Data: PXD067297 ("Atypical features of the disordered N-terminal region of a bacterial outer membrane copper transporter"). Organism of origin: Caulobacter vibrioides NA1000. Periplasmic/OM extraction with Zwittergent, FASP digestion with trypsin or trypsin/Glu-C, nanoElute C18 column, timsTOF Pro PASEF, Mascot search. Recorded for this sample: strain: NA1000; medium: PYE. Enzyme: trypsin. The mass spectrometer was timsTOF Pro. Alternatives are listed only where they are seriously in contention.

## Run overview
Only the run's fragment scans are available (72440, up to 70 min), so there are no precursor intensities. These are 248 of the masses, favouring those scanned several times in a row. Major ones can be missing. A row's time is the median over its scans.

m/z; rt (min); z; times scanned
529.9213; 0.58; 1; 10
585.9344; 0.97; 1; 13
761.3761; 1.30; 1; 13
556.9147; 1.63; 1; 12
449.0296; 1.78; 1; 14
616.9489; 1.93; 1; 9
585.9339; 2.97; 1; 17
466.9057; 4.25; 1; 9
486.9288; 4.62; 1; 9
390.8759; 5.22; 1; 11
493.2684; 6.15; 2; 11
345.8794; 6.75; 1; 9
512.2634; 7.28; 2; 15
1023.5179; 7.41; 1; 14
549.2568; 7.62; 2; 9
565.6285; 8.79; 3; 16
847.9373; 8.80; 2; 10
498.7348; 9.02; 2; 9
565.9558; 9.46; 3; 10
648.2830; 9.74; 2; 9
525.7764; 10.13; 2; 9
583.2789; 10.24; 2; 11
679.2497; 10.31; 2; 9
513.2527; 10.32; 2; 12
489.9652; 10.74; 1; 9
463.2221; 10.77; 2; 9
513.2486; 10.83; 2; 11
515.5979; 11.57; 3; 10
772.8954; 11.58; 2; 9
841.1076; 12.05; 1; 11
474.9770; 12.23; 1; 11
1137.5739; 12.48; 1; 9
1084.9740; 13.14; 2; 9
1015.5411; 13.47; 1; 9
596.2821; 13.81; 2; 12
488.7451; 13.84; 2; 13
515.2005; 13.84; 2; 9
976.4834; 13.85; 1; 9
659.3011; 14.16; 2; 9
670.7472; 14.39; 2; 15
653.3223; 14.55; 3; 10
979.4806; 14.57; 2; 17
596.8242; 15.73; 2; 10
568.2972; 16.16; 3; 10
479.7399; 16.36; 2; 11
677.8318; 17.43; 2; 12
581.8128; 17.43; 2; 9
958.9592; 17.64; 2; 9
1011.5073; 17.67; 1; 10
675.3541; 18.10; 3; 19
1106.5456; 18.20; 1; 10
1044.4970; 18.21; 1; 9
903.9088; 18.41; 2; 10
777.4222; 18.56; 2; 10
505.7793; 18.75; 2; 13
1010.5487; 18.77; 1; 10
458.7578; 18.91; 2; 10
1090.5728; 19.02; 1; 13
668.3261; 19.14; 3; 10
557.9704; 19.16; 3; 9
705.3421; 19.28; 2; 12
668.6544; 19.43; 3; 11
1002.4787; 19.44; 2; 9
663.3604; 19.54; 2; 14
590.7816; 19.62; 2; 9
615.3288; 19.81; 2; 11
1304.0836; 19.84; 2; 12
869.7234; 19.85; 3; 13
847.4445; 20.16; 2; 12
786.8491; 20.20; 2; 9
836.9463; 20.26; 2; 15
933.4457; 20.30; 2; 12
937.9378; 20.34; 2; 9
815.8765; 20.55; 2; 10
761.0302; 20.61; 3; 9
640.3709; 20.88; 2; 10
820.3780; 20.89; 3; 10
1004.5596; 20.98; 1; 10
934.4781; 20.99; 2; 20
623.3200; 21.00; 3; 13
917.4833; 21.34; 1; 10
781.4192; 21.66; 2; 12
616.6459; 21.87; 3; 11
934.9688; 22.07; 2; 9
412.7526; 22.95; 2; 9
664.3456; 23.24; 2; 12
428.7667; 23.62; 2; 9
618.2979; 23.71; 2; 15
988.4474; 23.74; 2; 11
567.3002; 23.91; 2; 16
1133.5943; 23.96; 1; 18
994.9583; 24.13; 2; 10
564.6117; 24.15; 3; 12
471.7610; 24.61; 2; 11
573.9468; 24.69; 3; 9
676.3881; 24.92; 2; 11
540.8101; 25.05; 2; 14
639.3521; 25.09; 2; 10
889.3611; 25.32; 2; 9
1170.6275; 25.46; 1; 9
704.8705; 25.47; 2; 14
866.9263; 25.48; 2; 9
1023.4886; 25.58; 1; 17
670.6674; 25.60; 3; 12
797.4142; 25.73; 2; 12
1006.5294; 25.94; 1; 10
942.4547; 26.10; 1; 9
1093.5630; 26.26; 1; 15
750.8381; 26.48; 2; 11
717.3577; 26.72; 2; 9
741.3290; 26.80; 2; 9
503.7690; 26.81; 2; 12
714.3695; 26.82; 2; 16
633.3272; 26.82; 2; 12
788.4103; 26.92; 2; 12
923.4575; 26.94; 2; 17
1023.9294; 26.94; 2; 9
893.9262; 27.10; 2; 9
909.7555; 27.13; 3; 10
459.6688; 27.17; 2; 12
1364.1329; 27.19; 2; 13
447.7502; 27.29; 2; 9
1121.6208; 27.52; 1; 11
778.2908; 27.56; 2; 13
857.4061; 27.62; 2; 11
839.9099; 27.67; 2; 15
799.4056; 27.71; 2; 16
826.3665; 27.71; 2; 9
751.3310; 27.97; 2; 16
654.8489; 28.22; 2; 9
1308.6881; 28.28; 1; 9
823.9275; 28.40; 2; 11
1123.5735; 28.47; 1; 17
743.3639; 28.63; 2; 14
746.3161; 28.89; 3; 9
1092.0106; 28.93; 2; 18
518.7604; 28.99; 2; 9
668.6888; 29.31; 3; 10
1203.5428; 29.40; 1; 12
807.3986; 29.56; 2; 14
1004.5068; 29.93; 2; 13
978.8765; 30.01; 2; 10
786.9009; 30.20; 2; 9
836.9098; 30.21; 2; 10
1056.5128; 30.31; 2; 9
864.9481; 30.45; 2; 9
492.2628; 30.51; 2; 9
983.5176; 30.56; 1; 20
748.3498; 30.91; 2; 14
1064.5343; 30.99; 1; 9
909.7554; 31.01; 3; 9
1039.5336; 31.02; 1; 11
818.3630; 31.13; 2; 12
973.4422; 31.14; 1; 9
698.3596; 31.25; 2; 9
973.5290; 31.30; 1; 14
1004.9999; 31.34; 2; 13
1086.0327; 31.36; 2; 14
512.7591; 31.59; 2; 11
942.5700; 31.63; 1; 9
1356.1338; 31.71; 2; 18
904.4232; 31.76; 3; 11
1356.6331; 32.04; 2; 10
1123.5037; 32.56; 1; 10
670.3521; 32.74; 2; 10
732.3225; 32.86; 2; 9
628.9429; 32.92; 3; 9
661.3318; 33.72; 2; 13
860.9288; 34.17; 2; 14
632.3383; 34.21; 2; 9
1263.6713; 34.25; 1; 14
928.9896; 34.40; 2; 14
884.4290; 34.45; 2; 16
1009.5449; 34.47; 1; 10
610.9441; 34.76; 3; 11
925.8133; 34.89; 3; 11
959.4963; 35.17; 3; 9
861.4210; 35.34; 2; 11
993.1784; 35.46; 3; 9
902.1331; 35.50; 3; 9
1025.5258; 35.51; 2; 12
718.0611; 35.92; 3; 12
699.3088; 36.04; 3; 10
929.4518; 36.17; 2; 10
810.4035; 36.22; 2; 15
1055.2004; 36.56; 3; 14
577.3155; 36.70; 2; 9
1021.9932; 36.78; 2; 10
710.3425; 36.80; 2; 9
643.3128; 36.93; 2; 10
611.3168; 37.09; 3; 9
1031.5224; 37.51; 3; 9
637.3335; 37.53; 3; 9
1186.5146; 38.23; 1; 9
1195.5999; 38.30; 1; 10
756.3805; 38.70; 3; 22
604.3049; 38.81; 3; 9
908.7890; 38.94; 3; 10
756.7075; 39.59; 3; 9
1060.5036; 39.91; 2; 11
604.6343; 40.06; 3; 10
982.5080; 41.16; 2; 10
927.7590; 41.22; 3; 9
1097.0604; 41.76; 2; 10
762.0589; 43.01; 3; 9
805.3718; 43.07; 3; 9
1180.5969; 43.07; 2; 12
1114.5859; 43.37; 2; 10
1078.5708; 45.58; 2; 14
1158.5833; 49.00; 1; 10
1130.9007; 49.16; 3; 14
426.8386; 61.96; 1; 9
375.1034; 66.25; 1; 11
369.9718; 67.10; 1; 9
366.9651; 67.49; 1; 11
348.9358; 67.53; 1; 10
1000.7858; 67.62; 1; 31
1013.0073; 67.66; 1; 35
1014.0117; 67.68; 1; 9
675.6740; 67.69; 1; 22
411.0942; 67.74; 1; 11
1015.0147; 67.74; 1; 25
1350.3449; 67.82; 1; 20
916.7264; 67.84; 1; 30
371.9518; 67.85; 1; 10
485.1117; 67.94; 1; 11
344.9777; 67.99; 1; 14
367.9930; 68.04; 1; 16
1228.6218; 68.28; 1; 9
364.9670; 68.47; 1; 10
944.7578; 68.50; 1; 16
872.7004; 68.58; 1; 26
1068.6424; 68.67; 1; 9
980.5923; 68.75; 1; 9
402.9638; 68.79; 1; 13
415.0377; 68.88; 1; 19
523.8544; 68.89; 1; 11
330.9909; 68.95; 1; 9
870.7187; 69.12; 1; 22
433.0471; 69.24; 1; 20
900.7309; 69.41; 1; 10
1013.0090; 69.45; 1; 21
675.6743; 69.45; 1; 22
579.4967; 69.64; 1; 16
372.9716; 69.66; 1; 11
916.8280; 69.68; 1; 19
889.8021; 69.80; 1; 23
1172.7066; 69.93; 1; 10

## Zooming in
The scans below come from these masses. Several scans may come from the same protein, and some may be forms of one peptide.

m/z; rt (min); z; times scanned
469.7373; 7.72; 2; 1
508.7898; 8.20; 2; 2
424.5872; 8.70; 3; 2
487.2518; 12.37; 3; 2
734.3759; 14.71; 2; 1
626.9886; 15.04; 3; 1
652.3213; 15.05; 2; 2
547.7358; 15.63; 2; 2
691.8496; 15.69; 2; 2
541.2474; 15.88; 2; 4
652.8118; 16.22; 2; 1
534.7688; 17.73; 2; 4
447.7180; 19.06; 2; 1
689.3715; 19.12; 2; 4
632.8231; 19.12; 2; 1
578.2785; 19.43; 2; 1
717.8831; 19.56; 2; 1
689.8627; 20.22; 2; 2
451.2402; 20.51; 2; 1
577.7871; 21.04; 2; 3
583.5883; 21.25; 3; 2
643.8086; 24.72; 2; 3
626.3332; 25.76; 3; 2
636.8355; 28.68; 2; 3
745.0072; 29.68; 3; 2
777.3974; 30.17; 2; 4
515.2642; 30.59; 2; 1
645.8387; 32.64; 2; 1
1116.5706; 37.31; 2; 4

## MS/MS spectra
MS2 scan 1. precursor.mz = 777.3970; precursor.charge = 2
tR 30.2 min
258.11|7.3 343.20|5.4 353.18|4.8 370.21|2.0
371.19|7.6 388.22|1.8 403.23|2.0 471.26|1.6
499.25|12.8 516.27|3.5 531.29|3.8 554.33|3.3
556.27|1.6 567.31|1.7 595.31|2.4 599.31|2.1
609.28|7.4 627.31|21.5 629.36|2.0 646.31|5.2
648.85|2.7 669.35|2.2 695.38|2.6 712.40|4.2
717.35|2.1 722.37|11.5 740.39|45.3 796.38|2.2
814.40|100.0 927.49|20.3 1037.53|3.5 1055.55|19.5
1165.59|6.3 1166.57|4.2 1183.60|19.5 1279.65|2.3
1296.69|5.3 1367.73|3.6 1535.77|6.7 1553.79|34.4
Explained peaks:
| m/z | ion |
|---|---|
| 403.23 | y3 +IDR |
| 531.29 | y4 +Q |
| 646.31 | y5 +D |
| 717.35 | y6 +A |
| 814.40 | y7 +P |
| 927.49 | y8 +L |
| 1055.55 | y9 +Q |
| 1183.60 | y10 +Q |
| 1296.69 | y11 +L |
| 648.85 | y11^2 |
| 1367.73 | y12 +A |
| 258.11 | b3 +ADA |
| 371.19 | b4 +L |
| 499.25 | b5 +Q |
| 627.31 | b6 +Q |
| 740.39 | b7 +L |
| 796.38 | y7-H2O |
| 1037.53 | y9-H2O |
| 1165.59 | y10-H2O |
| 1166.57 | y10-NH3 |
| 1279.65 | y11-NH3 |
| 353.18 | b4-H2O |
| 343.20 | a4 |
| 471.26 | a5 |
| 599.31 | a6 |
| 712.40 | a7 |
| 1553.79 | precursor |
| 370.21 | int(LQQ) |
Proposed sequence: ADALQQLPADQIDR [0.99]
From: TonB-dependent receptor (CCNA_00858, A0A0H3C6P3)

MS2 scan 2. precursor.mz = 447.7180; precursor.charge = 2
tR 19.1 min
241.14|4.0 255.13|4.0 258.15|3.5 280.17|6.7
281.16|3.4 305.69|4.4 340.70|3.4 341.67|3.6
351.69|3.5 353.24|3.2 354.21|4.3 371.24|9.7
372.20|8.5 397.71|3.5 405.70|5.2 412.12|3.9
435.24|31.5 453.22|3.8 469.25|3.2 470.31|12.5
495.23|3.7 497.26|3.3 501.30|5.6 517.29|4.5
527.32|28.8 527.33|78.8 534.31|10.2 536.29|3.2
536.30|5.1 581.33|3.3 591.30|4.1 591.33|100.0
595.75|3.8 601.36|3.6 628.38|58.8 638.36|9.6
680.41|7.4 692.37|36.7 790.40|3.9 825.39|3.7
Explained peaks:
| m/z | ion |
|---|---|
| 435.24 | y3 +M(ox)IR |
| 534.31 | y4 +V |
| 591.33 | y5 +G |
| 692.37 | y6 +T |
| 470.31 | y4-CH4SO |
| 517.29 | y4-NH3 |
| 527.33 | y5-CH4SO |
| 628.38 | y6-CH4SO |
| 258.15 | int(TGV) |
Proposed sequence: DSTGVM(ox)IR [0.95]
From: TonB-dependent receptor (CCNA_00858, A0A0H3C6P3)

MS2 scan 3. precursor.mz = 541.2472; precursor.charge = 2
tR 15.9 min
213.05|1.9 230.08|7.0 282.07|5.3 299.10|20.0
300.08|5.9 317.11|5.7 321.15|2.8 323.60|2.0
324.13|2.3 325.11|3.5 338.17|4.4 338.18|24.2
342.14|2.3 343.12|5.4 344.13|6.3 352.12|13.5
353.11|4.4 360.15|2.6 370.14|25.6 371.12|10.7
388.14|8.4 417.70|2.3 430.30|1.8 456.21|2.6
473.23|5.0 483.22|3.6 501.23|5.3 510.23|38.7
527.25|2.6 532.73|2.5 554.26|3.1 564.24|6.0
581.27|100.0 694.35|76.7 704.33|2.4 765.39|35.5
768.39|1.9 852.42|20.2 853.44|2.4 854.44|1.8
Explained peaks:
| m/z | ion |
|---|---|
| 338.18 | y2 +YR |
| 510.23 | y4 +GD |
| 581.27 | y5 +A |
| 694.35 | y6 +I |
| 765.39 | y7 +A |
| 852.42 | y8 +S |
| 230.08 | b2 +DN |
| 317.11 | b3 +S |
| 388.14 | b4 +A |
| 501.23 | b5 +I |
| 321.15 | y2-NH3 |
| 564.24 | y5-NH3 |
| 417.70 | y8-H2O^2 |
| 213.05 | b2-NH3 |
| 299.10 | b3-H2O |
| 300.08 | b3-NH3 |
| 370.14 | b4-H2O |
| 371.12 | b4-NH3 |
| 483.22 | b5-H2O |
| 554.26 | b6-H2O |
| 360.15 | a4 |
| 473.23 | a5 |
| 532.73 | precursor-NH3^2 |
Proposed sequence: DNSAIAGDYR [0.99]
From: TonB-dependent receptor (CCNA_00858, A0A0H3C6P3)

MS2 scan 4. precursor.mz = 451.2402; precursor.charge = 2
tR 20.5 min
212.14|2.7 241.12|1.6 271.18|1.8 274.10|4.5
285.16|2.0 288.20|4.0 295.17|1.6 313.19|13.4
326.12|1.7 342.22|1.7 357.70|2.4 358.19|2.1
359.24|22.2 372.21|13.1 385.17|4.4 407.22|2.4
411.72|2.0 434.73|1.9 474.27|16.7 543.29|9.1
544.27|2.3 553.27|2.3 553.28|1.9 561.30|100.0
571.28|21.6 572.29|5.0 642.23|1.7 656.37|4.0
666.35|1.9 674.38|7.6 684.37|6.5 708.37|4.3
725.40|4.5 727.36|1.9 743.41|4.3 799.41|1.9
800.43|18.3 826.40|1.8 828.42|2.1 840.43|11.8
Explained peaks:
| m/z | ion |
|---|---|
| 288.20 | y2 +LR |
| 359.24 | y3 +A |
| 474.27 | y4 +D |
| 561.30 | y5 +S |
| 674.38 | y6 +I |
| 743.41 | y7 +S(-h2o) |
| 372.21 | y7^2 |
| 800.43 | y8 +G |
| 727.36 | b8 |
| 271.18 | y2-NH3 |
| 342.22 | y3-NH3 |
| 543.29 | y5-H2O |
| 544.27 | y5-NH3 |
| 656.37 | y6-H2O |
| 725.40 | y7-H2O |
| 274.10 | int(SDA) |
| 385.17 | int(S(-h2o)ISD) |
Proposed sequence: TGS(-h2o)ISDALR [0.90]
From: TonB-dependent receptor (CCNA_00858, A0A0H3C6P3)

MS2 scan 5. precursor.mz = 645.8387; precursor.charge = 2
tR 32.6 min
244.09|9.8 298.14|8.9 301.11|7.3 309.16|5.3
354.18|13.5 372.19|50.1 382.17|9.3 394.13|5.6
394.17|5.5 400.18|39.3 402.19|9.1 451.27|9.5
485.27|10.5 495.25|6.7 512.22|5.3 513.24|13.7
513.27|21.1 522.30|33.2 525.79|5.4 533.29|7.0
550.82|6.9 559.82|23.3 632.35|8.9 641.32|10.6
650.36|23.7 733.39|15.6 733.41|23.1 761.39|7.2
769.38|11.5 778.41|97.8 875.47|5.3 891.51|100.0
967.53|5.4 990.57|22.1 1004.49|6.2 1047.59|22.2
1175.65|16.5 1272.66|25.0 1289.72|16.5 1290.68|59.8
Explained peaks:
| m/z | ion |
|---|---|
| 451.27 | y3 +YLR |
| 522.30 | y4 +A |
| 650.36 | y5 +Q |
| 778.41 | y6 +Q |
| 891.51 | y7 +I |
| 990.57 | y8 +V |
| 1047.59 | y9 +G |
| 559.82 | y10^2 +A |
| 1175.65 | y11 +G |
| 244.09 | b3 +N(deam)GA |
| 301.11 | b4 +G |
| 400.18 | b5 +V |
| 513.27 | b6 +I |
| 641.32 | b7 +Q |
| 769.38 | b8 +Q |
| 761.39 | y6-NH3 |
| 382.17 | b5-H2O |
| 495.25 | b6-H2O |
| 372.19 | a5 |
| 1290.68 | precursor |
Proposed sequence: N(deam)GAGVIQQAYLR [0.99]
From: TonB-dependent receptor (CCNA_00858, A0A0H3C6P3)

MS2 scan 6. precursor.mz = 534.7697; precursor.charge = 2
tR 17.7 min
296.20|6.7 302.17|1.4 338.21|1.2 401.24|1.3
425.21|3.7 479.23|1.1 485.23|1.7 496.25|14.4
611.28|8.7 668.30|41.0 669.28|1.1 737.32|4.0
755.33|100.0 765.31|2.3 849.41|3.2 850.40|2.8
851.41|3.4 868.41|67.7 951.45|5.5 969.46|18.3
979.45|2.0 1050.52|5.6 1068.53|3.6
Explained peaks:
| m/z | ion |
|---|---|
| 425.21 | y3 +SYR |
| 496.25 | y4 +A |
| 611.28 | y5 +D |
| 668.30 | y6 +G |
| 755.33 | y7 +S |
| 868.41 | y8 +L |
| 969.46 | y9 +T |
| 485.23 | y9^2 |
| 401.24 | b4 |
| 479.23 | y4-NH3 |
| 737.32 | y7-H2O |
| 850.40 | y8-H2O |
| 951.45 | y9-H2O |
| 296.20 | b3-H2O |
| 1068.53 | precursor |
Proposed sequence: VTLSGDASYR [0.99]
From: TonB-dependent receptor (CCNA_00858, A0A0H3C6P3)

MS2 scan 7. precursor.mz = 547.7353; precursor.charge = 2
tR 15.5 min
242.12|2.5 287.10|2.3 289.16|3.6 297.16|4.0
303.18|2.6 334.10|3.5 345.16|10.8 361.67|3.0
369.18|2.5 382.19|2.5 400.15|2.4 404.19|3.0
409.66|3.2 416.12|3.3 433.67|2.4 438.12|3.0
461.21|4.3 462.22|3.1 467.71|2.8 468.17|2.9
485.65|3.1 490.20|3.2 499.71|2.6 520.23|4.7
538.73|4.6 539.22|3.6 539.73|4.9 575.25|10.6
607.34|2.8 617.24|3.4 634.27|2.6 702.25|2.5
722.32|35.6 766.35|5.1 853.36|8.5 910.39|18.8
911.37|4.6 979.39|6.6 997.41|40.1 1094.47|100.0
Explained peaks:
| m/z | ion |
|---|---|
| 289.16 | y2 +NR |
| 404.19 | y3 +D |
| 461.21 | y4 +G |
| 575.25 | y5 +N |
| 722.32 | y6 +F |
| 361.67 | y6^2 |
| 853.36 | y7 +M |
| 910.39 | y8 +G |
| 997.41 | y9 +S |
| 242.12 | b3 +PSG |
| 520.23 | b5 +MF |
| 634.27 | b6 +N |
| 979.39 | y9-H2O |
| 490.20 | y9-H2O^2 |
| 617.24 | b6-NH3 |
| 538.73 | precursor-H2O^2 |
| 539.22 | precursor-NH3^2 |
| 1094.47 | precursor |
| 287.10 | int(NGD) |
Proposed sequence: PSGMFNGDNR [0.99]
From: TonB-dependent receptor (CCNA_00858, A0A0H3C6P3)

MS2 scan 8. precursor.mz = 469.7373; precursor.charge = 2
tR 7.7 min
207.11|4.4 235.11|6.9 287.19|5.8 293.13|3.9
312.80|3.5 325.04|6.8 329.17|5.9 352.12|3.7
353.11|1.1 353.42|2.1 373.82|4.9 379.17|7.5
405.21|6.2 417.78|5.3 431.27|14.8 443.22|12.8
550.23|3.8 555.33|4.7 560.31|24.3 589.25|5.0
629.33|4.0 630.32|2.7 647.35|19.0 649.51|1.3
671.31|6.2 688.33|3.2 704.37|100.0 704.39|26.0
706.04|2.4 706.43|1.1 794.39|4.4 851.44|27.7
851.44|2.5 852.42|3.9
Explained peaks:
| m/z | ion |
|---|---|
| 431.27 | y3 +QKR |
| 560.31 | y4 +E |
| 647.35 | y5 +S |
| 704.37 | y6 +G |
| 851.44 | y7 +F |
| 235.11 | b2 +SF |
| 379.17 | b4 +GS |
| 629.33 | y5-H2O |
| 630.32 | y5-NH3 |
| 207.11 | a2 |
Proposed sequence: SFGSEQKR [0.99]
From: TonB-dependent receptor (CCNA_00858, A0A0H3C6P3)

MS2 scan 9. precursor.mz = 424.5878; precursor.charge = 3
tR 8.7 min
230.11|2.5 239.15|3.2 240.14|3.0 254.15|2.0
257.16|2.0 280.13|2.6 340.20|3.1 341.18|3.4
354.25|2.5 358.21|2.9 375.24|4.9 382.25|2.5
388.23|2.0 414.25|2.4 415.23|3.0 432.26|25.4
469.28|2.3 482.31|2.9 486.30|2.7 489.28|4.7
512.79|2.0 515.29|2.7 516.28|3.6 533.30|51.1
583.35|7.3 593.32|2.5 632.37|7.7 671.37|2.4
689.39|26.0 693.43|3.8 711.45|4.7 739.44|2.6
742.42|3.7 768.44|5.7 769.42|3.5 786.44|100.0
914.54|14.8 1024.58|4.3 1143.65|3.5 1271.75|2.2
Explained peaks:
| m/z | ion |
|---|---|
| 375.24 | y3 +TVR |
| 432.26 | y4 +G |
| 533.30 | y5 +T |
| 632.37 | y6 +V |
| 689.39 | y7 +G |
| 786.44 | y8 +P |
| 914.54 | y9 +K |
| 1143.65 | y11 +TQ |
| 358.21 | b3 +KTQ |
| 486.30 | b4 +K |
| 583.35 | b5 +P |
| 739.44 | b7 +GV |
| 257.16 | y2-NH3 |
| 414.25 | y4-H2O |
| 415.23 | y4-NH3 |
| 515.29 | y5-H2O |
| 516.28 | y5-NH3 |
| 768.44 | y8-H2O |
| 769.42 | y8-NH3 |
| 1024.58 | y10-H2O |
| 512.79 | y10-H2O^2 |
| 340.20 | b3-H2O |
| 341.18 | b3-NH3 |
| 469.28 | b4-NH3 |
| 711.45 | a7 |
| 230.11 | int(TQ) |
| 254.15 | int(PGV) |
| 382.25 | int(KPGV) |
Proposed sequence: KTQKPGVTGTVR [0.98]
From: TonB-dependent receptor (CCNA_00858, A0A0H3C6P3)

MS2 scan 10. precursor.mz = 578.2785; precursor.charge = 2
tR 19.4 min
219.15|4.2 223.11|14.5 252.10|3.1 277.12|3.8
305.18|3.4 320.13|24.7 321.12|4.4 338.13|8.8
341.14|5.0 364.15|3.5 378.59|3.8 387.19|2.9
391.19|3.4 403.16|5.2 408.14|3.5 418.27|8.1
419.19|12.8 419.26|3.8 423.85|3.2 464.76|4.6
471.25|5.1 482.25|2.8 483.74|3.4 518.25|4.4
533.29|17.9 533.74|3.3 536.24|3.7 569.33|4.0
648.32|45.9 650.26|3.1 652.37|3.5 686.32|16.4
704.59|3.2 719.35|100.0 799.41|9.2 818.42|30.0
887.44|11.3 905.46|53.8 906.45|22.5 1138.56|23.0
Explained peaks:
| m/z | ion |
|---|---|
| 305.18 | y3 +SAK |
| 418.27 | y4 +L |
| 533.29 | y5 +D |
| 648.32 | y6 +N(deam) |
| 719.35 | y7 +A |
| 818.42 | y8 +V |
| 905.46 | y9 +S |
| 338.13 | b3 +SYS |
| 887.44 | y9-H2O |
| 320.13 | b3-H2O |
| 419.19 | b4-H2O |
| 223.11 | a2 |
| 387.19 | int(DLSA) |
Proposed sequence: SYSVAN(deam)DLSAK [0.99]
From: TonB-dependent receptor (CCNA_00858, A0A0H3C6P3)

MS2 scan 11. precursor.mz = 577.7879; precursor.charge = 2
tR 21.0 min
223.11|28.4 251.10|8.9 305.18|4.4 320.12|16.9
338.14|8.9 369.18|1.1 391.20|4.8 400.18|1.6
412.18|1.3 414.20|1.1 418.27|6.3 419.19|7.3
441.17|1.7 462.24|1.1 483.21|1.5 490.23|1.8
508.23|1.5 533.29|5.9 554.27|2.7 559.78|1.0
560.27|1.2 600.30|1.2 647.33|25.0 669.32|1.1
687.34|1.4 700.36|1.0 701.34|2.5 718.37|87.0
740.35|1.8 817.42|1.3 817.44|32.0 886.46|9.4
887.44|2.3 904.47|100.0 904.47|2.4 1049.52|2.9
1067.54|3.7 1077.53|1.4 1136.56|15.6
Against scan 10, the neutral mass is about 0.98 Da lighter. Recurring here: scan 10's b3, y3, y4 and y5. Shifted by that mass: that scan's y6 to 647.33, y7 to 718.37, y8 to 817.44, y9 to 904.47.
Explained peaks:
| m/z | ion |
|---|---|
| 305.18 | y3 +SAK |
| 418.27 | y4 +L |
| 533.29 | y5 +D |
| 647.33 | y6 +N |
| 718.37 | y7 +A |
| 817.44 | y8 +V |
| 904.47 | y9 +S |
| 1067.54 | y10 +Y |
| 251.10 | b2 +SY |
| 338.14 | b3 +S |
| 508.23 | b5 +VA |
| 700.36 | y7-H2O |
| 701.34 | y7-NH3 |
| 886.46 | y9-H2O |
| 887.44 | y9-NH3 |
| 1049.52 | y10-H2O |
| 320.12 | b3-H2O |
| 419.19 | b4-H2O |
| 490.23 | b5-H2O |
| 223.11 | a2 |
| 400.18 | int(VAND) |
| 414.20 | int(ANDL) |
Proposed sequence: SYSVANDLSAK [0.99]
From: TonB-dependent receptor (CCNA_00858, A0A0H3C6P3)

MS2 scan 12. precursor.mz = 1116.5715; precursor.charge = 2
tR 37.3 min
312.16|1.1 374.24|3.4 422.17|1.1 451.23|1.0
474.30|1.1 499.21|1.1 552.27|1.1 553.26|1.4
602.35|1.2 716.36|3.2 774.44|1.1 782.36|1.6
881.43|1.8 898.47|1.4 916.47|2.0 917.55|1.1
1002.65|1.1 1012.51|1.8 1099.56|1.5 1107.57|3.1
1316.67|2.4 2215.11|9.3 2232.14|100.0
Explained peaks:
| m/z | ion |
|---|---|
| 374.24 | y3 +LNK |
| 602.35 | y5 +EV |
| 774.44 | y7 +TA |
| 1316.67 | y12 |
| 716.36 | b8 |
| 916.47 | b10 +TV |
| 312.16 | b3-NH3 |
| 898.47 | b10-H2O |
| 1107.57 | precursor-H2O^2 |
| 2232.14 | precursor |
Proposed sequence: QSLSATGATVLDADQTAEVLNK [0.60]
From: TonB-dependent receptor (CCNA_00858, A0A0H3C6P3), if the peptide is right

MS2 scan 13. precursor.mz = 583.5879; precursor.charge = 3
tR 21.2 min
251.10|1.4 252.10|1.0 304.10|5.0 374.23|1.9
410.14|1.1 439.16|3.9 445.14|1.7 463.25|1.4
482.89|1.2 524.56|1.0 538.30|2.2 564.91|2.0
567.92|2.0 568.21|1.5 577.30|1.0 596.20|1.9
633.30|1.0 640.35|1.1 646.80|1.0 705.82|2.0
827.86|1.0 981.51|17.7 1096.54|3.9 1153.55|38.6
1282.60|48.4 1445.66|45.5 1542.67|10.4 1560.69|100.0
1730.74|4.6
Explained peaks:
| m/z | ion |
|---|---|
| 538.30 | y4 |
| 981.51 | y8 |
| 1096.54 | y9 +D |
| 1153.55 | y10 +G |
| 1282.60 | y11 +E |
| 1445.66 | y12 +Y |
| 1560.69 | y13 +D |
| 304.10 | b3 +GMD |
| 596.20 | b5 +YE |
| 1542.67 | y13-H2O |
| 410.14 | int(MDY) |
Proposed sequence: GMDYEGDGRETYLSR [0.99]
From: TonB-dependent receptor (CCNA_00858, A0A0H3C6P3)

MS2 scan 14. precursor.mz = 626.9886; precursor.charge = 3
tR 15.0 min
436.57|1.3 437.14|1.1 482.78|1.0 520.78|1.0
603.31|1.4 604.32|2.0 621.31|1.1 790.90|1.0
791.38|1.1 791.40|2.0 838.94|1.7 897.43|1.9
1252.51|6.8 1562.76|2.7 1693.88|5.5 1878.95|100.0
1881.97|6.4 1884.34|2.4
Explained peaks:
| m/z | ion |
|---|---|
| 790.90 | y15^2 |
| 1693.88 | y16 +I |
| 603.31 | y17^3 +N |
| 1562.76 | y15-H2O |
| 838.94 | y16-NH3^2 |
| 621.31 | precursor-NH3^3 |
| 1878.95 | precursor |
Proposed sequence: ANIGTDGRYNGGISATRR [0.60]
From: TonB-dependent receptor (CCNA_00858, A0A0H3C6P3), if the peptide is right

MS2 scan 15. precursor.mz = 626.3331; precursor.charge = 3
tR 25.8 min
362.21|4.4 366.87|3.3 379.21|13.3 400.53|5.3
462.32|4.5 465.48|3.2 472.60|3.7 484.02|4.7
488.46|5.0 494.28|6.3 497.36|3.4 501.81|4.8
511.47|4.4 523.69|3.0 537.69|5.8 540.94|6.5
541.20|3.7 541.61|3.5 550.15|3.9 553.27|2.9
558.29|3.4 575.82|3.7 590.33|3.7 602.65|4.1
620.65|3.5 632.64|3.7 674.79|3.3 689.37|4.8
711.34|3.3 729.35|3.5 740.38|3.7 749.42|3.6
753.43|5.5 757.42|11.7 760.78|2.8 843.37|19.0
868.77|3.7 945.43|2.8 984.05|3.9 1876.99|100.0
Explained peaks:
| m/z | ion |
|---|---|
| 362.21 | y3 +QSK |
| 757.42 | y7 |
| 379.21 | y7^2 |
| 689.37 | y12^2 |
| 753.43 | y13^2 +K |
| 740.38 | y7-NH3 |
| 711.34 | b6-NH3 |
| 620.65 | precursor-NH3^3 |
| 1876.99 | precursor |
Proposed sequence: ANWKLDYTKPLANQSK [0.90]
From: TonB-dependent receptor (CCNA_00858, A0A0H3C6P3)

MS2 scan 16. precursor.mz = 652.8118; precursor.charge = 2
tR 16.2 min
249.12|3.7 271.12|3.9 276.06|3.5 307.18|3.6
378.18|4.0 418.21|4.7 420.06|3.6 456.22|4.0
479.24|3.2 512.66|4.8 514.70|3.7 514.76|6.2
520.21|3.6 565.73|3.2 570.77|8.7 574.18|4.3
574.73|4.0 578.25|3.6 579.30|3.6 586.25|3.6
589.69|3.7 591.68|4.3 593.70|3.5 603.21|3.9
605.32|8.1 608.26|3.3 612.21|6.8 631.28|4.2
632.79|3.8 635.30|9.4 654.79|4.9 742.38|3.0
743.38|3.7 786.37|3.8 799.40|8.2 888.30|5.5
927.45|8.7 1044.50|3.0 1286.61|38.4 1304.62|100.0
Explained peaks:
| m/z | ion |
|---|---|
| 605.32 | y5 |
| 742.38 | y6 +H |
| 799.40 | y7 +G |
| 927.45 | y9 +GA |
| 514.76 | y10^2 +T |
| 249.12 | a2 |
Proposed sequence: Q(deam)FTGAGHELTSR [0.65] / QFTGAGHELTSR selected as M+1 [0.10]
The extra dalton could be deamidation or an isotope peak.
From: TonB-dependent receptor (CCNA_00858, A0A0H3C6P3), if the peptide is right

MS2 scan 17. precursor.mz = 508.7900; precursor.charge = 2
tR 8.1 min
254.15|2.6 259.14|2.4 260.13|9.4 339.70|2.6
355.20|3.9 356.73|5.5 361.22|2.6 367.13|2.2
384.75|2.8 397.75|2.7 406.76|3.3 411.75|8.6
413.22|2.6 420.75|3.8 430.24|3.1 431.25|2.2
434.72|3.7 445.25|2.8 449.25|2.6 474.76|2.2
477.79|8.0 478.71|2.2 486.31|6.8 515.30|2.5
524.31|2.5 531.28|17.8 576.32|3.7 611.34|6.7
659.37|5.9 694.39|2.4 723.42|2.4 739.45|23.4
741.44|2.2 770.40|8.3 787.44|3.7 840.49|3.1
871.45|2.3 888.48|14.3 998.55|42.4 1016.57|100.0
Compared with scan 9, the neutral mass is about 255.18 Da lighter. Recurring here: scan 9's b4 and b7. Moved by the same mass: that scan's y8 to 531.28 (y6 here), y9 to 659.37 (y7 here), y11 to 888.48 (y9 here).
Explained peaks:
| m/z | ion |
|---|---|
| 531.28 | y6 |
| 659.37 | y7 +K |
| 787.44 | y8 +Q |
| 888.48 | y9 +T |
| 486.31 | b4 |
| 739.45 | b7 +PGV |
| 840.49 | b8 +T |
| 420.75 | b8^2 |
| 449.25 | b9^2 +G |
| 260.13 | y3-H2O |
| 770.40 | y8-NH3 |
| 871.45 | y9-NH3 |
| 361.22 | b7-H2O^2 |
| 411.75 | b8-H2O^2 |
| 1016.57 | precursor |
| 254.15 | int(PGV) |
| 355.20 | int(PGVT) |
Proposed sequence: KTQKPGVTGT [0.99]
From: TonB-dependent receptor (CCNA_00858, A0A0H3C6P3)

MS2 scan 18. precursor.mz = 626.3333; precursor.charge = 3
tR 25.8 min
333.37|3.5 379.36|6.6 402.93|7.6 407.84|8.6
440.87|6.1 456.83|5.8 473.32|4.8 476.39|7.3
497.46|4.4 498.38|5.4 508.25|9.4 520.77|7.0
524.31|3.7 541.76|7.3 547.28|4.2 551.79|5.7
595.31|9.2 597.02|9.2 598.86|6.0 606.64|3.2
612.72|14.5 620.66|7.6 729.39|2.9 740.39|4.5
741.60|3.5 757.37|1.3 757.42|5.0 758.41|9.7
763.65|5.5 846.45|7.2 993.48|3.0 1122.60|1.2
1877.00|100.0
Explained peaks:
| m/z | ion |
|---|---|
| 547.28 | y5 |
| 757.42 | y7 +PL |
| 846.45 | y14^2 |
| 758.41 | b13^2 |
| 740.39 | y7-NH3 |
| 551.79 | b9-H2O^2 |
| 620.66 | precursor-NH3^3 |
| 1877.00 | precursor |
Proposed sequence: ANWKLDYTKPLANQSK [0.90]
From: TonB-dependent receptor (CCNA_00858, A0A0H3C6P3)

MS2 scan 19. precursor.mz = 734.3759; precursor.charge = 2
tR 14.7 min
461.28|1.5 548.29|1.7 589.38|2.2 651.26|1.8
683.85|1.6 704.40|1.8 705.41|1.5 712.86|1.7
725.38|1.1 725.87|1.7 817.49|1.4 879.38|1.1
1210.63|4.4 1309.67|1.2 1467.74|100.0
Explained peaks:
| m/z | ion |
|---|---|
| 461.28 | y3 +K(cam)TR |
| 589.38 | y4 +K |
| 704.40 | y5 +D |
| 817.49 | y6 +L |
| 548.29 | y8^2 +YD |
| 1210.63 | y9 +D |
| 1309.67 | y10 +V |
| 683.85 | y11^2 +G |
| 651.26 | b6 |
| 879.38 | b8 +LD |
| 725.38 | precursor-H2O^2 |
| 725.87 | precursor-NH3^2 |
| 1467.74 | precursor |
Proposed sequence: TGVDYDLDKK(cam)TR [0.65]
From: TonB-dependent receptor (CCNA_00858, A0A0H3C6P3), if the peptide is right

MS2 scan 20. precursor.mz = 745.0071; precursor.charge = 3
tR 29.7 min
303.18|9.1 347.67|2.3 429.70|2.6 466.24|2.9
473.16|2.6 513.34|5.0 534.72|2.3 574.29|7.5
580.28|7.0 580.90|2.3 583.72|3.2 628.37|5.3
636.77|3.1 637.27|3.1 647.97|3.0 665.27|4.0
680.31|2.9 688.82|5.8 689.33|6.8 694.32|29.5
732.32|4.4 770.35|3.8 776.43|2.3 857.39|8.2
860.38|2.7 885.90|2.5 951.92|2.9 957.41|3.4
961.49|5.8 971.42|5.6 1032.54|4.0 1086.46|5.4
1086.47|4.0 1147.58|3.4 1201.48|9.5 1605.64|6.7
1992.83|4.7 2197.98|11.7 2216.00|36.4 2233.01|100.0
Explained peaks:
| m/z | ion |
|---|---|
| 303.18 | y3 +GAR |
| 466.24 | y4 +Y |
| 580.28 | y5 +N |
| 694.32 | y6 +N |
| 347.67 | y6^2 |
| 857.39 | y7 +Y |
| 1086.46 | y9 +ND |
| 1201.48 | y10 +D |
| 636.77 | y11^2 +A |
| 665.27 | y12^2 +G |
| 1605.64 | y14 +FE |
| 513.34 | b5 |
| 628.37 | b6 +D |
| 961.49 | b9 +FEG |
| 1032.54 | b10 +A |
| 1147.58 | b11 +D |
| 574.29 | b11^2 |
| 688.82 | b13^2 +ND |
| 770.35 | b14^2 +Y |
| 534.72 | y9-H2O^2 |
| 680.31 | b13-NH3^2 |
| 957.41 | b17-NH3^2 |
| 2233.01 | precursor |
| 637.27 | y11^2 iso1 |
| 689.33 | b13^2 iso1 |
Proposed sequence: LKTGLDFEGADNDYNNYGAR [0.99]
From: TonB-dependent receptor (CCNA_00858, A0A0H3C6P3)

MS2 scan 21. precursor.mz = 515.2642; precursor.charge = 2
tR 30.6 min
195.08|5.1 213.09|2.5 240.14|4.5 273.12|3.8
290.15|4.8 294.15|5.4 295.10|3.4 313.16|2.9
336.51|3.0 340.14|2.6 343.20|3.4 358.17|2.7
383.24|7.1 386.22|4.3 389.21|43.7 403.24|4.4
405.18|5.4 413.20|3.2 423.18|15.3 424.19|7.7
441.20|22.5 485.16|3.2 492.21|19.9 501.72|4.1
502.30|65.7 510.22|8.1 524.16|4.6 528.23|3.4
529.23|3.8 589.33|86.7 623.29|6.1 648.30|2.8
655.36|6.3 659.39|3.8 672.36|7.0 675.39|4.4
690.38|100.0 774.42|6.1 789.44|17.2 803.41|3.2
Explained peaks:
| m/z | ion |
|---|---|
| 290.15 | y2 +DR |
| 389.21 | y3 +V |
| 502.30 | y4 +I |
| 589.33 | y5 +S |
| 690.38 | y6 +T |
| 789.44 | y7 +V |
| 441.20 | b4 |
| 528.23 | b5 +S |
| 273.12 | y2-NH3 |
| 672.36 | y6-H2O |
| 386.22 | y7-H2O^2 |
| 423.18 | b4-H2O |
| 510.22 | b5-H2O |
| 623.29 | b6-H2O |
| 213.09 | a2 |
| 413.20 | a4 |
Proposed sequence: (pyro)-QEVTSIVDR [0.99]
From: TonB-dependent receptor (CCNA_00858, A0A0H3C6P3)

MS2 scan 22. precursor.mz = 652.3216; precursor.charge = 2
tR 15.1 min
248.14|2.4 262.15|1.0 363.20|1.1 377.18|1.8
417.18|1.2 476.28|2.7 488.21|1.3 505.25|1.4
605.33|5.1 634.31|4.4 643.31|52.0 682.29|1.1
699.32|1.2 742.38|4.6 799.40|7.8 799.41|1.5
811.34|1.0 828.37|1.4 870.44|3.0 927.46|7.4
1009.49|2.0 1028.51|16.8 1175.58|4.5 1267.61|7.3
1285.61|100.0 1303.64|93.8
Explained peaks:
| m/z | ion |
|---|---|
| 262.15 | y2 +SR |
| 363.20 | y3 +T |
| 476.28 | y4 +L |
| 605.33 | y5 +E |
| 742.38 | y6 +H |
| 799.40 | y7 +G |
| 870.44 | y8 +A |
| 927.46 | y9 +G |
| 1028.51 | y10 +T |
| 1175.58 | y11 +F |
| 377.18 | b3 +QFT |
| 505.25 | b5 +GA |
| 699.32 | b7 +GH |
| 828.37 | b8 +E |
| 417.18 | b4-NH3 |
| 488.21 | b5-NH3 |
| 682.29 | b7-NH3 |
| 811.34 | b8-NH3 |
| 248.14 | a2 |
| 643.31 | precursor-H2O^2 |
| 1303.64 | precursor |
Proposed sequence: QFTGAGHELTSR [0.99]
From: TonB-dependent receptor (CCNA_00858, A0A0H3C6P3)

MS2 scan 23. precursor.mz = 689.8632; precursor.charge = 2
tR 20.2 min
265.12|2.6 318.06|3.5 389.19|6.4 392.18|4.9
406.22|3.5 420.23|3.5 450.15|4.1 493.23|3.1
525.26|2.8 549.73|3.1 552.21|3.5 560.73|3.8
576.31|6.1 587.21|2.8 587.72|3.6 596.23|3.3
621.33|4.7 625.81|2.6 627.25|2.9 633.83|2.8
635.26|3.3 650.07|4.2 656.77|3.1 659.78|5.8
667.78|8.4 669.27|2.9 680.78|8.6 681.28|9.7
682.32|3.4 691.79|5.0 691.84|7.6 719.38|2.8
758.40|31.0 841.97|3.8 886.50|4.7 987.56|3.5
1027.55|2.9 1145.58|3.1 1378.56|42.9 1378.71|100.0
Explained peaks:
| m/z | ion |
|---|---|
| 758.40 | y7 |
| 886.50 | y8 +K |
| 987.56 | y9 +T |
| 392.18 | b3 +LDY |
| 493.23 | b4 +T |
| 621.33 | b5 +K |
| 1145.58 | b10 |
| 1378.71 | precursor |
Proposed sequence: LDYTKPLANQ(deam)SK [0.40] / LDYTKPLAN(deam)QSK [0.15]
The fragments leave the site open.
From: TonB-dependent receptor (CCNA_00858, A0A0H3C6P3), if the peptide is right

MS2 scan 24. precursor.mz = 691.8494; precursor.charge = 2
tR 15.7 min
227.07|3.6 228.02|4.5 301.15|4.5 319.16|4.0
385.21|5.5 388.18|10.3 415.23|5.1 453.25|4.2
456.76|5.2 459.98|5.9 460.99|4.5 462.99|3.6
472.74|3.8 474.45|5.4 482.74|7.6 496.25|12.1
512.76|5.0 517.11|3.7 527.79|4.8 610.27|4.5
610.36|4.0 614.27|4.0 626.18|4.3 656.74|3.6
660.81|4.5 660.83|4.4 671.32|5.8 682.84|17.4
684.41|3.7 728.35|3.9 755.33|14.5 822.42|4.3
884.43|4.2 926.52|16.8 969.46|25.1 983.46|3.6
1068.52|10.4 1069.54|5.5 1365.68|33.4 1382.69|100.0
Compared with scan 6, this peptide measures about 314.16 Da heavier. Shared peaks include that scan's y4, y7 and y9.
Explained peaks:
| m/z | ion |
|---|---|
| 496.25 | y4 |
| 755.33 | y7 +SGD |
| 969.46 | y9 +TL |
| 1068.52 | y10 +V |
| 610.36 | b6-H2O |
| 682.84 | precursor-H2O^2 |
| 1382.69 | precursor |
Proposed sequence: EGKVTLSGDASYR [0.90]
From: TonB-dependent receptor (CCNA_00858, A0A0H3C6P3)

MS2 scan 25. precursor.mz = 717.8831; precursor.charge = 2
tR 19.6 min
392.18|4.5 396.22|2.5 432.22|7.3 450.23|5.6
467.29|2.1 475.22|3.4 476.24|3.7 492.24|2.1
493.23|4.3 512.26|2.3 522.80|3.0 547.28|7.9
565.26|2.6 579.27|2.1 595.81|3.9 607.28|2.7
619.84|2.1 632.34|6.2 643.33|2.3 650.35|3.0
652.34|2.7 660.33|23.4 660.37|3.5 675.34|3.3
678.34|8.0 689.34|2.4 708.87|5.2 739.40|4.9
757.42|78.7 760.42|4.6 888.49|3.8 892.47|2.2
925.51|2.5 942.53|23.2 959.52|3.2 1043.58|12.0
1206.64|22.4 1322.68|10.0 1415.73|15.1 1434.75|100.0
Explained peaks:
| m/z | ion |
|---|---|
| 476.24 | y4 |
| 547.28 | y5 +A |
| 660.37 | y6 +L |
| 757.42 | y7 +P |
| 942.53 | y8 +K(cam) |
| 1043.58 | y9 +T |
| 1206.64 | y10 +Y |
| 392.18 | b3 +LDY |
| 493.23 | b4 +T |
| 678.34 | b5 +K(cam) |
| 888.49 | b7 +PL |
| 959.52 | b8 +A |
| 739.40 | y7-H2O |
| 925.51 | y8-NH3 |
| 652.34 | y11-H2O^2 |
| 475.22 | b4-H2O |
| 660.33 | b5-H2O |
| 650.35 | a5 |
| 708.87 | precursor-H2O^2 |
| 1434.75 | precursor |
| 396.22 | int(PLAN) |
| 432.22 | int(YTK(cam)-H2O) |
| 450.23 | int(YTK(cam)) |
| 467.29 | int(K(cam)PLA) |
| 565.26 | int(DYTK(cam)) |
Proposed sequence: LDYTK(cam)PLANQSK [0.90]
From: TonB-dependent receptor (CCNA_00858, A0A0H3C6P3)

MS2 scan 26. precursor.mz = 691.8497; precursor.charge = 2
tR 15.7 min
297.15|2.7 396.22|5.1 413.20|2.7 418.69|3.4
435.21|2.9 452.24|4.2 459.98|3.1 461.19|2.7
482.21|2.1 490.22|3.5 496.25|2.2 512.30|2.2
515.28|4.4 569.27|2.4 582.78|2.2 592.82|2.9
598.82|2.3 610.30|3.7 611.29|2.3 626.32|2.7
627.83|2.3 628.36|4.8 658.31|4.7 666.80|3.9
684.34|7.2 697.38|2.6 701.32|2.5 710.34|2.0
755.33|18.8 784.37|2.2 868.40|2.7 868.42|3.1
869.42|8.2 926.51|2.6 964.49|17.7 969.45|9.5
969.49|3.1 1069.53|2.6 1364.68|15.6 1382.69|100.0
Same precursor as scan 24 and at about the same time. The peaks in common include scan 24's y4, y7 and y9.
Explained peaks:
| m/z | ion |
|---|---|
| 496.25 | y4 |
| 611.29 | y5 +D |
| 755.33 | y7 +SG |
| 868.42 | y8 +L |
| 969.45 | y9 +T |
| 598.82 | y11^2 +KV |
| 515.28 | b5 |
| 628.36 | b6 +L |
| 297.15 | b3-H2O |
| 396.22 | b4-H2O |
| 697.38 | b7-H2O |
| 869.42 | b9-H2O |
| 1382.69 | precursor |
Proposed sequence: EGKVTLSGDASYR [0.99]
From: TonB-dependent receptor (CCNA_00858, A0A0H3C6P3)

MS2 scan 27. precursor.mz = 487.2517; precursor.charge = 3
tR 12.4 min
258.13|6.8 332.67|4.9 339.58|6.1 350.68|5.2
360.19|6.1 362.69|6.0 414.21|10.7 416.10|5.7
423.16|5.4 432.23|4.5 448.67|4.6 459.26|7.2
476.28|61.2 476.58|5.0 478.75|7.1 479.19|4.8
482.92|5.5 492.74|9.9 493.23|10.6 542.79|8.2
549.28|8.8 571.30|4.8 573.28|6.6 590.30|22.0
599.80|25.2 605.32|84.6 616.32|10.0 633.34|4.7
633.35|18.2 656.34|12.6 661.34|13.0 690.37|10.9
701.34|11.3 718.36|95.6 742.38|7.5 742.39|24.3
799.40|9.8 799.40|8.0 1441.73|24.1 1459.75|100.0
Compared with scan 22, this peptide measures about 156.10 Da heavier. Recurring here: scan 22's y4, y5, y6 and y7. Shifted by that mass: scan 22's b5 to 661.34 (b6 here).
Explained peaks:
| m/z | ion |
|---|---|
| 476.28 | y4 |
| 605.32 | y5 +E |
| 742.39 | y6 +H |
| 799.40 | y7 +G |
| 432.23 | b3 +RQF |
| 590.30 | b5 +TG |
| 661.34 | b6 +A |
| 718.36 | b7 +G |
| 492.74 | b9^2 +HE |
| 549.28 | b10^2 +L |
| 599.80 | b11^2 +T |
| 459.26 | y4-NH3 |
| 362.69 | y6-H2O^2 |
| 573.28 | b5-NH3 |
| 701.34 | b7-NH3 |
| 350.68 | b7-H2O^2 |
| 633.35 | a6 |
| 1459.75 | precursor |
Proposed sequence: RQFTGAGHELTSR [0.99]
From: TonB-dependent receptor (CCNA_00858, A0A0H3C6P3)

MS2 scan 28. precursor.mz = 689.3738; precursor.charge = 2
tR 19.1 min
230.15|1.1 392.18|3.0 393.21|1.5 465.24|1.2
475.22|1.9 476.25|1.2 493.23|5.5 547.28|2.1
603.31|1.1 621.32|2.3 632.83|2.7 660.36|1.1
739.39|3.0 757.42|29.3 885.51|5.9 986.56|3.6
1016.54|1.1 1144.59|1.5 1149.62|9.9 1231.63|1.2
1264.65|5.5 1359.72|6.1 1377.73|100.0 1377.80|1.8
Against scan 25, the neutral mass is about 57.02 Da lighter. Shared peaks include that scan's b3, b4, y4, y5, y6 and y7. Shifted by that mass: scan 25's b5 to 621.32, y8 to 885.51, y9 to 986.56, y10 to 1149.62.
Explained peaks:
| m/z | ion |
|---|---|
| 476.25 | y4 |
| 547.28 | y5 +A |
| 660.36 | y6 +L |
| 757.42 | y7 +P |
| 885.51 | y8 +K |
| 986.56 | y9 +T |
| 1149.62 | y10 +Y |
| 1264.65 | y11 +D |
| 632.83 | y11^2 |
| 392.18 | b3 +LDY |
| 493.23 | b4 +T |
| 621.32 | b5 +K |
| 1016.54 | b9 |
| 1144.59 | b10 +Q |
| 1231.63 | b11 +S |
| 475.22 | b4-H2O |
| 603.31 | b5-H2O |
| 465.24 | a4 |
| 1377.73 | precursor |
| 393.21 | int(YTK) |
Proposed sequence: LDYTKPLANQSK [0.99]
From: TonB-dependent receptor (CCNA_00858, A0A0H3C6P3)

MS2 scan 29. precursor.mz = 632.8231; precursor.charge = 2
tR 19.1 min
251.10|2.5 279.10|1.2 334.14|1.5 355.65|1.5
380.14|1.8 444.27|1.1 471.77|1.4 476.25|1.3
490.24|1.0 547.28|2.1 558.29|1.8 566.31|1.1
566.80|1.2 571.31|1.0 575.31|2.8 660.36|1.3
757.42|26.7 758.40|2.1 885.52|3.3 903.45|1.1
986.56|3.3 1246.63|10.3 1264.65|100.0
Relative to scan 28, this peptide measures about 113.10 Da lighter. Recurring here: that scan's y4, y5, y6, y7, y8 and y9. Moved by the same mass: that scan's b9 to 903.45 (b8 here).
Explained peaks:
| m/z | ion |
|---|---|
| 476.25 | y4 |
| 547.28 | y5 +A |
| 660.36 | y6 +L |
| 757.42 | y7 +P |
| 885.52 | y8 +K |
| 986.56 | y9 +T |
| 575.31 | y10^2 +Y |
| 279.10 | b2 +DY |
| 380.14 | b3 +T |
| 903.45 | b8 |
| 566.31 | y10-H2O^2 |
| 566.80 | y10-NH3^2 |
| 251.10 | a2 |
| 1264.65 | precursor |
Proposed sequence: DYTKPLANQSK [0.90]
From: TonB-dependent receptor (CCNA_00858, A0A0H3C6P3)

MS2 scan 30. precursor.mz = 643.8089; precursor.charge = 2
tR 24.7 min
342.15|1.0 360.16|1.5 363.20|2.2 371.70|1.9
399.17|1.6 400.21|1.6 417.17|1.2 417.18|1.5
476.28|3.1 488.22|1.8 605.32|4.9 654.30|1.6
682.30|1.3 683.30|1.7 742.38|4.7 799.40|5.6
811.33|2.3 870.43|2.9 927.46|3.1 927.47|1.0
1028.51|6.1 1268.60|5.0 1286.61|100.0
Compared with scan 22, this peptide measures about 17.03 Da lighter. The peaks in common include scan 22's y3, y4, y5, y6, y7, y8, y9 and y10. Shifted by that mass: that scan's b3 to 360.16, b5 to 488.22, b7 to 682.30, b8 to 811.33.
Explained peaks:
| m/z | ion |
|---|---|
| 363.20 | y3 +TSR |
| 476.28 | y4 +L |
| 605.32 | y5 +E |
| 742.38 | y6 +H |
| 371.70 | y6^2 |
| 799.40 | y7 +G |
| 400.21 | y7^2 |
| 870.43 | y8 +A |
| 927.46 | y9 +G |
| 1028.51 | y10 +T |
| 360.16 | b3 +(pyro)-QFT |
| 417.17 | b4 +G |
| 488.22 | b5 +A |
| 682.30 | b7 +GH |
| 811.33 | b8 +E |
| 342.15 | b3-H2O |
| 399.17 | b4-H2O |
| 654.30 | a7 |
| 1286.61 | precursor |
Proposed sequence: (pyro)-QFTGAGHELTSR [0.99]
From: TonB-dependent receptor (CCNA_00858, A0A0H3C6P3)

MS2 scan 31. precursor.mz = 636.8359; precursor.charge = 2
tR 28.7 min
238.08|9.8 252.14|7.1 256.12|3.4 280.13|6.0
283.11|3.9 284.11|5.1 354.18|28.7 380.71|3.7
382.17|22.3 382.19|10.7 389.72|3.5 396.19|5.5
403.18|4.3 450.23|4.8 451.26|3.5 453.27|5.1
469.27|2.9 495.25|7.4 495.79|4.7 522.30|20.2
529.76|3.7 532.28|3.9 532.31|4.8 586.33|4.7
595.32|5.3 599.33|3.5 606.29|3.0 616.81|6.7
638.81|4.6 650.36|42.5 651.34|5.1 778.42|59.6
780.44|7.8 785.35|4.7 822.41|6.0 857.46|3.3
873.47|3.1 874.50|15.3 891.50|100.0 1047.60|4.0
Relative to scan 5, this peptide measures about 18.01 Da lighter. Shared peaks include that scan's y3, y4, y5, y6, y7 and y9. Moved by the same mass: scan 5's b4 to 283.11, b5 to 382.17, b6 to 495.25.
Explained peaks:
| m/z | ion |
|---|---|
| 451.26 | y3 +YLR |
| 522.30 | y4 +A |
| 650.36 | y5 +Q |
| 778.42 | y6 +Q |
| 389.72 | y6^2 |
| 891.50 | y7 +I |
| 495.79 | y8^2 +V |
| 1047.60 | y9 +G |
| 283.11 | b4 |
| 382.17 | b5 +V |
| 495.25 | b6 +I |
| 822.41 | b9 +QQA |
| 606.29 | b7-NH3 |
| 354.18 | a5 |
Proposed sequence: N(-nh3)GAGVIQQAYLR [0.70]
From: TonB-dependent receptor (CCNA_00858, A0A0H3C6P3), if the peptide is right

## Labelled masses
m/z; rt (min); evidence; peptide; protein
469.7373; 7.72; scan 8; SFGSEQKR; TonB-dependent receptor (A0A0H3C6P3)
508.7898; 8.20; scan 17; KTQKPGVTGT; TonB-dependent receptor (A0A0H3C6P3)
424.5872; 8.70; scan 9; KTQKPGVTGTVR; TonB-dependent receptor (A0A0H3C6P3)
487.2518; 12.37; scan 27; RQFTGAGHELTSR; TonB-dependent receptor (A0A0H3C6P3)
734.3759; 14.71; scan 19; TGVDYDLDKK(cam)TR (uncertain); TonB-dependent receptor (A0A0H3C6P3), if the peptide is right
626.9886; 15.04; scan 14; ANIGTDGRYNGGISATRR (uncertain); TonB-dependent receptor (A0A0H3C6P3), if the peptide is right
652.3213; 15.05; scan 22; QFTGAGHELTSR; TonB-dependent receptor (A0A0H3C6P3)
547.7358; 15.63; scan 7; PSGMFNGDNR; TonB-dependent receptor (A0A0H3C6P3)
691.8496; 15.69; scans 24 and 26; EGKVTLSGDASYR; TonB-dependent receptor (A0A0H3C6P3)
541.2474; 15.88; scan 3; DNSAIAGDYR; TonB-dependent receptor (A0A0H3C6P3)
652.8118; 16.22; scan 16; Q(deam)FTGAGHELTSR (uncertain); TonB-dependent receptor (A0A0H3C6P3), if the peptide is right
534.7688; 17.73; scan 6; VTLSGDASYR; TonB-dependent receptor (A0A0H3C6P3)
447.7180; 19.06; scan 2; DSTGVM(ox)IR; TonB-dependent receptor (A0A0H3C6P3)
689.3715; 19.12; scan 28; LDYTKPLANQSK; TonB-dependent receptor (A0A0H3C6P3)
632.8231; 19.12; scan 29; DYTKPLANQSK; TonB-dependent receptor (A0A0H3C6P3)
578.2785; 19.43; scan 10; SYSVAN(deam)DLSAK; TonB-dependent receptor (A0A0H3C6P3)
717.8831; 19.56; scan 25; LDYTK(cam)PLANQSK; TonB-dependent receptor (A0A0H3C6P3)
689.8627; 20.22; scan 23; LDYTKPLANQ(deam)SK (only a guess); TonB-dependent receptor (A0A0H3C6P3), if the peptide is right
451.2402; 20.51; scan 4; TGS(-h2o)ISDALR; TonB-dependent receptor (A0A0H3C6P3)
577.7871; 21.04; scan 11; SYSVANDLSAK; TonB-dependent receptor (A0A0H3C6P3)
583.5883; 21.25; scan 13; GMDYEGDGRETYLSR; TonB-dependent receptor (A0A0H3C6P3)
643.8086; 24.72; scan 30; (pyro)-QFTGAGHELTSR; TonB-dependent receptor (A0A0H3C6P3)
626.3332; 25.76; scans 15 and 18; ANWKLDYTKPLANQSK; TonB-dependent receptor (A0A0H3C6P3)
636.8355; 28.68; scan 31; N(-nh3)GAGVIQQAYLR (uncertain); TonB-dependent receptor (A0A0H3C6P3), if the peptide is right
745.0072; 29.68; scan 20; LKTGLDFEGADNDYNNYGAR; TonB-dependent receptor (A0A0H3C6P3)
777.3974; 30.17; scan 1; ADALQQLPADQIDR; TonB-dependent receptor (A0A0H3C6P3)
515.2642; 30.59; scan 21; (pyro)-QEVTSIVDR; TonB-dependent receptor (A0A0H3C6P3)
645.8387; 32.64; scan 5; N(deam)GAGVIQQAYLR; TonB-dependent receptor (A0A0H3C6P3)
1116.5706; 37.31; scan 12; QSLSATGATVLDADQTAEVLNK (uncertain); TonB-dependent receptor (A0A0H3C6P3), if the peptide is right

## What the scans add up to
- Scans 1, 2, 3, 4, 5, 6, 7, 8, 9, 10, 11, 13, 15, 17, 18, 20, 21, 22, 24, 25, 26, 27, 28, 29 and 30: 20 peptides of TonB-dependent receptor (CCNA_00858, A0A0H3C6P3). These scans cover residues 71-90, 119-142, 168-179, 198-210, 214-222, 272-329 and 359-402 of its 737 residues. Scans 12, 14, 16, 19, 23 and 31 may belong here too.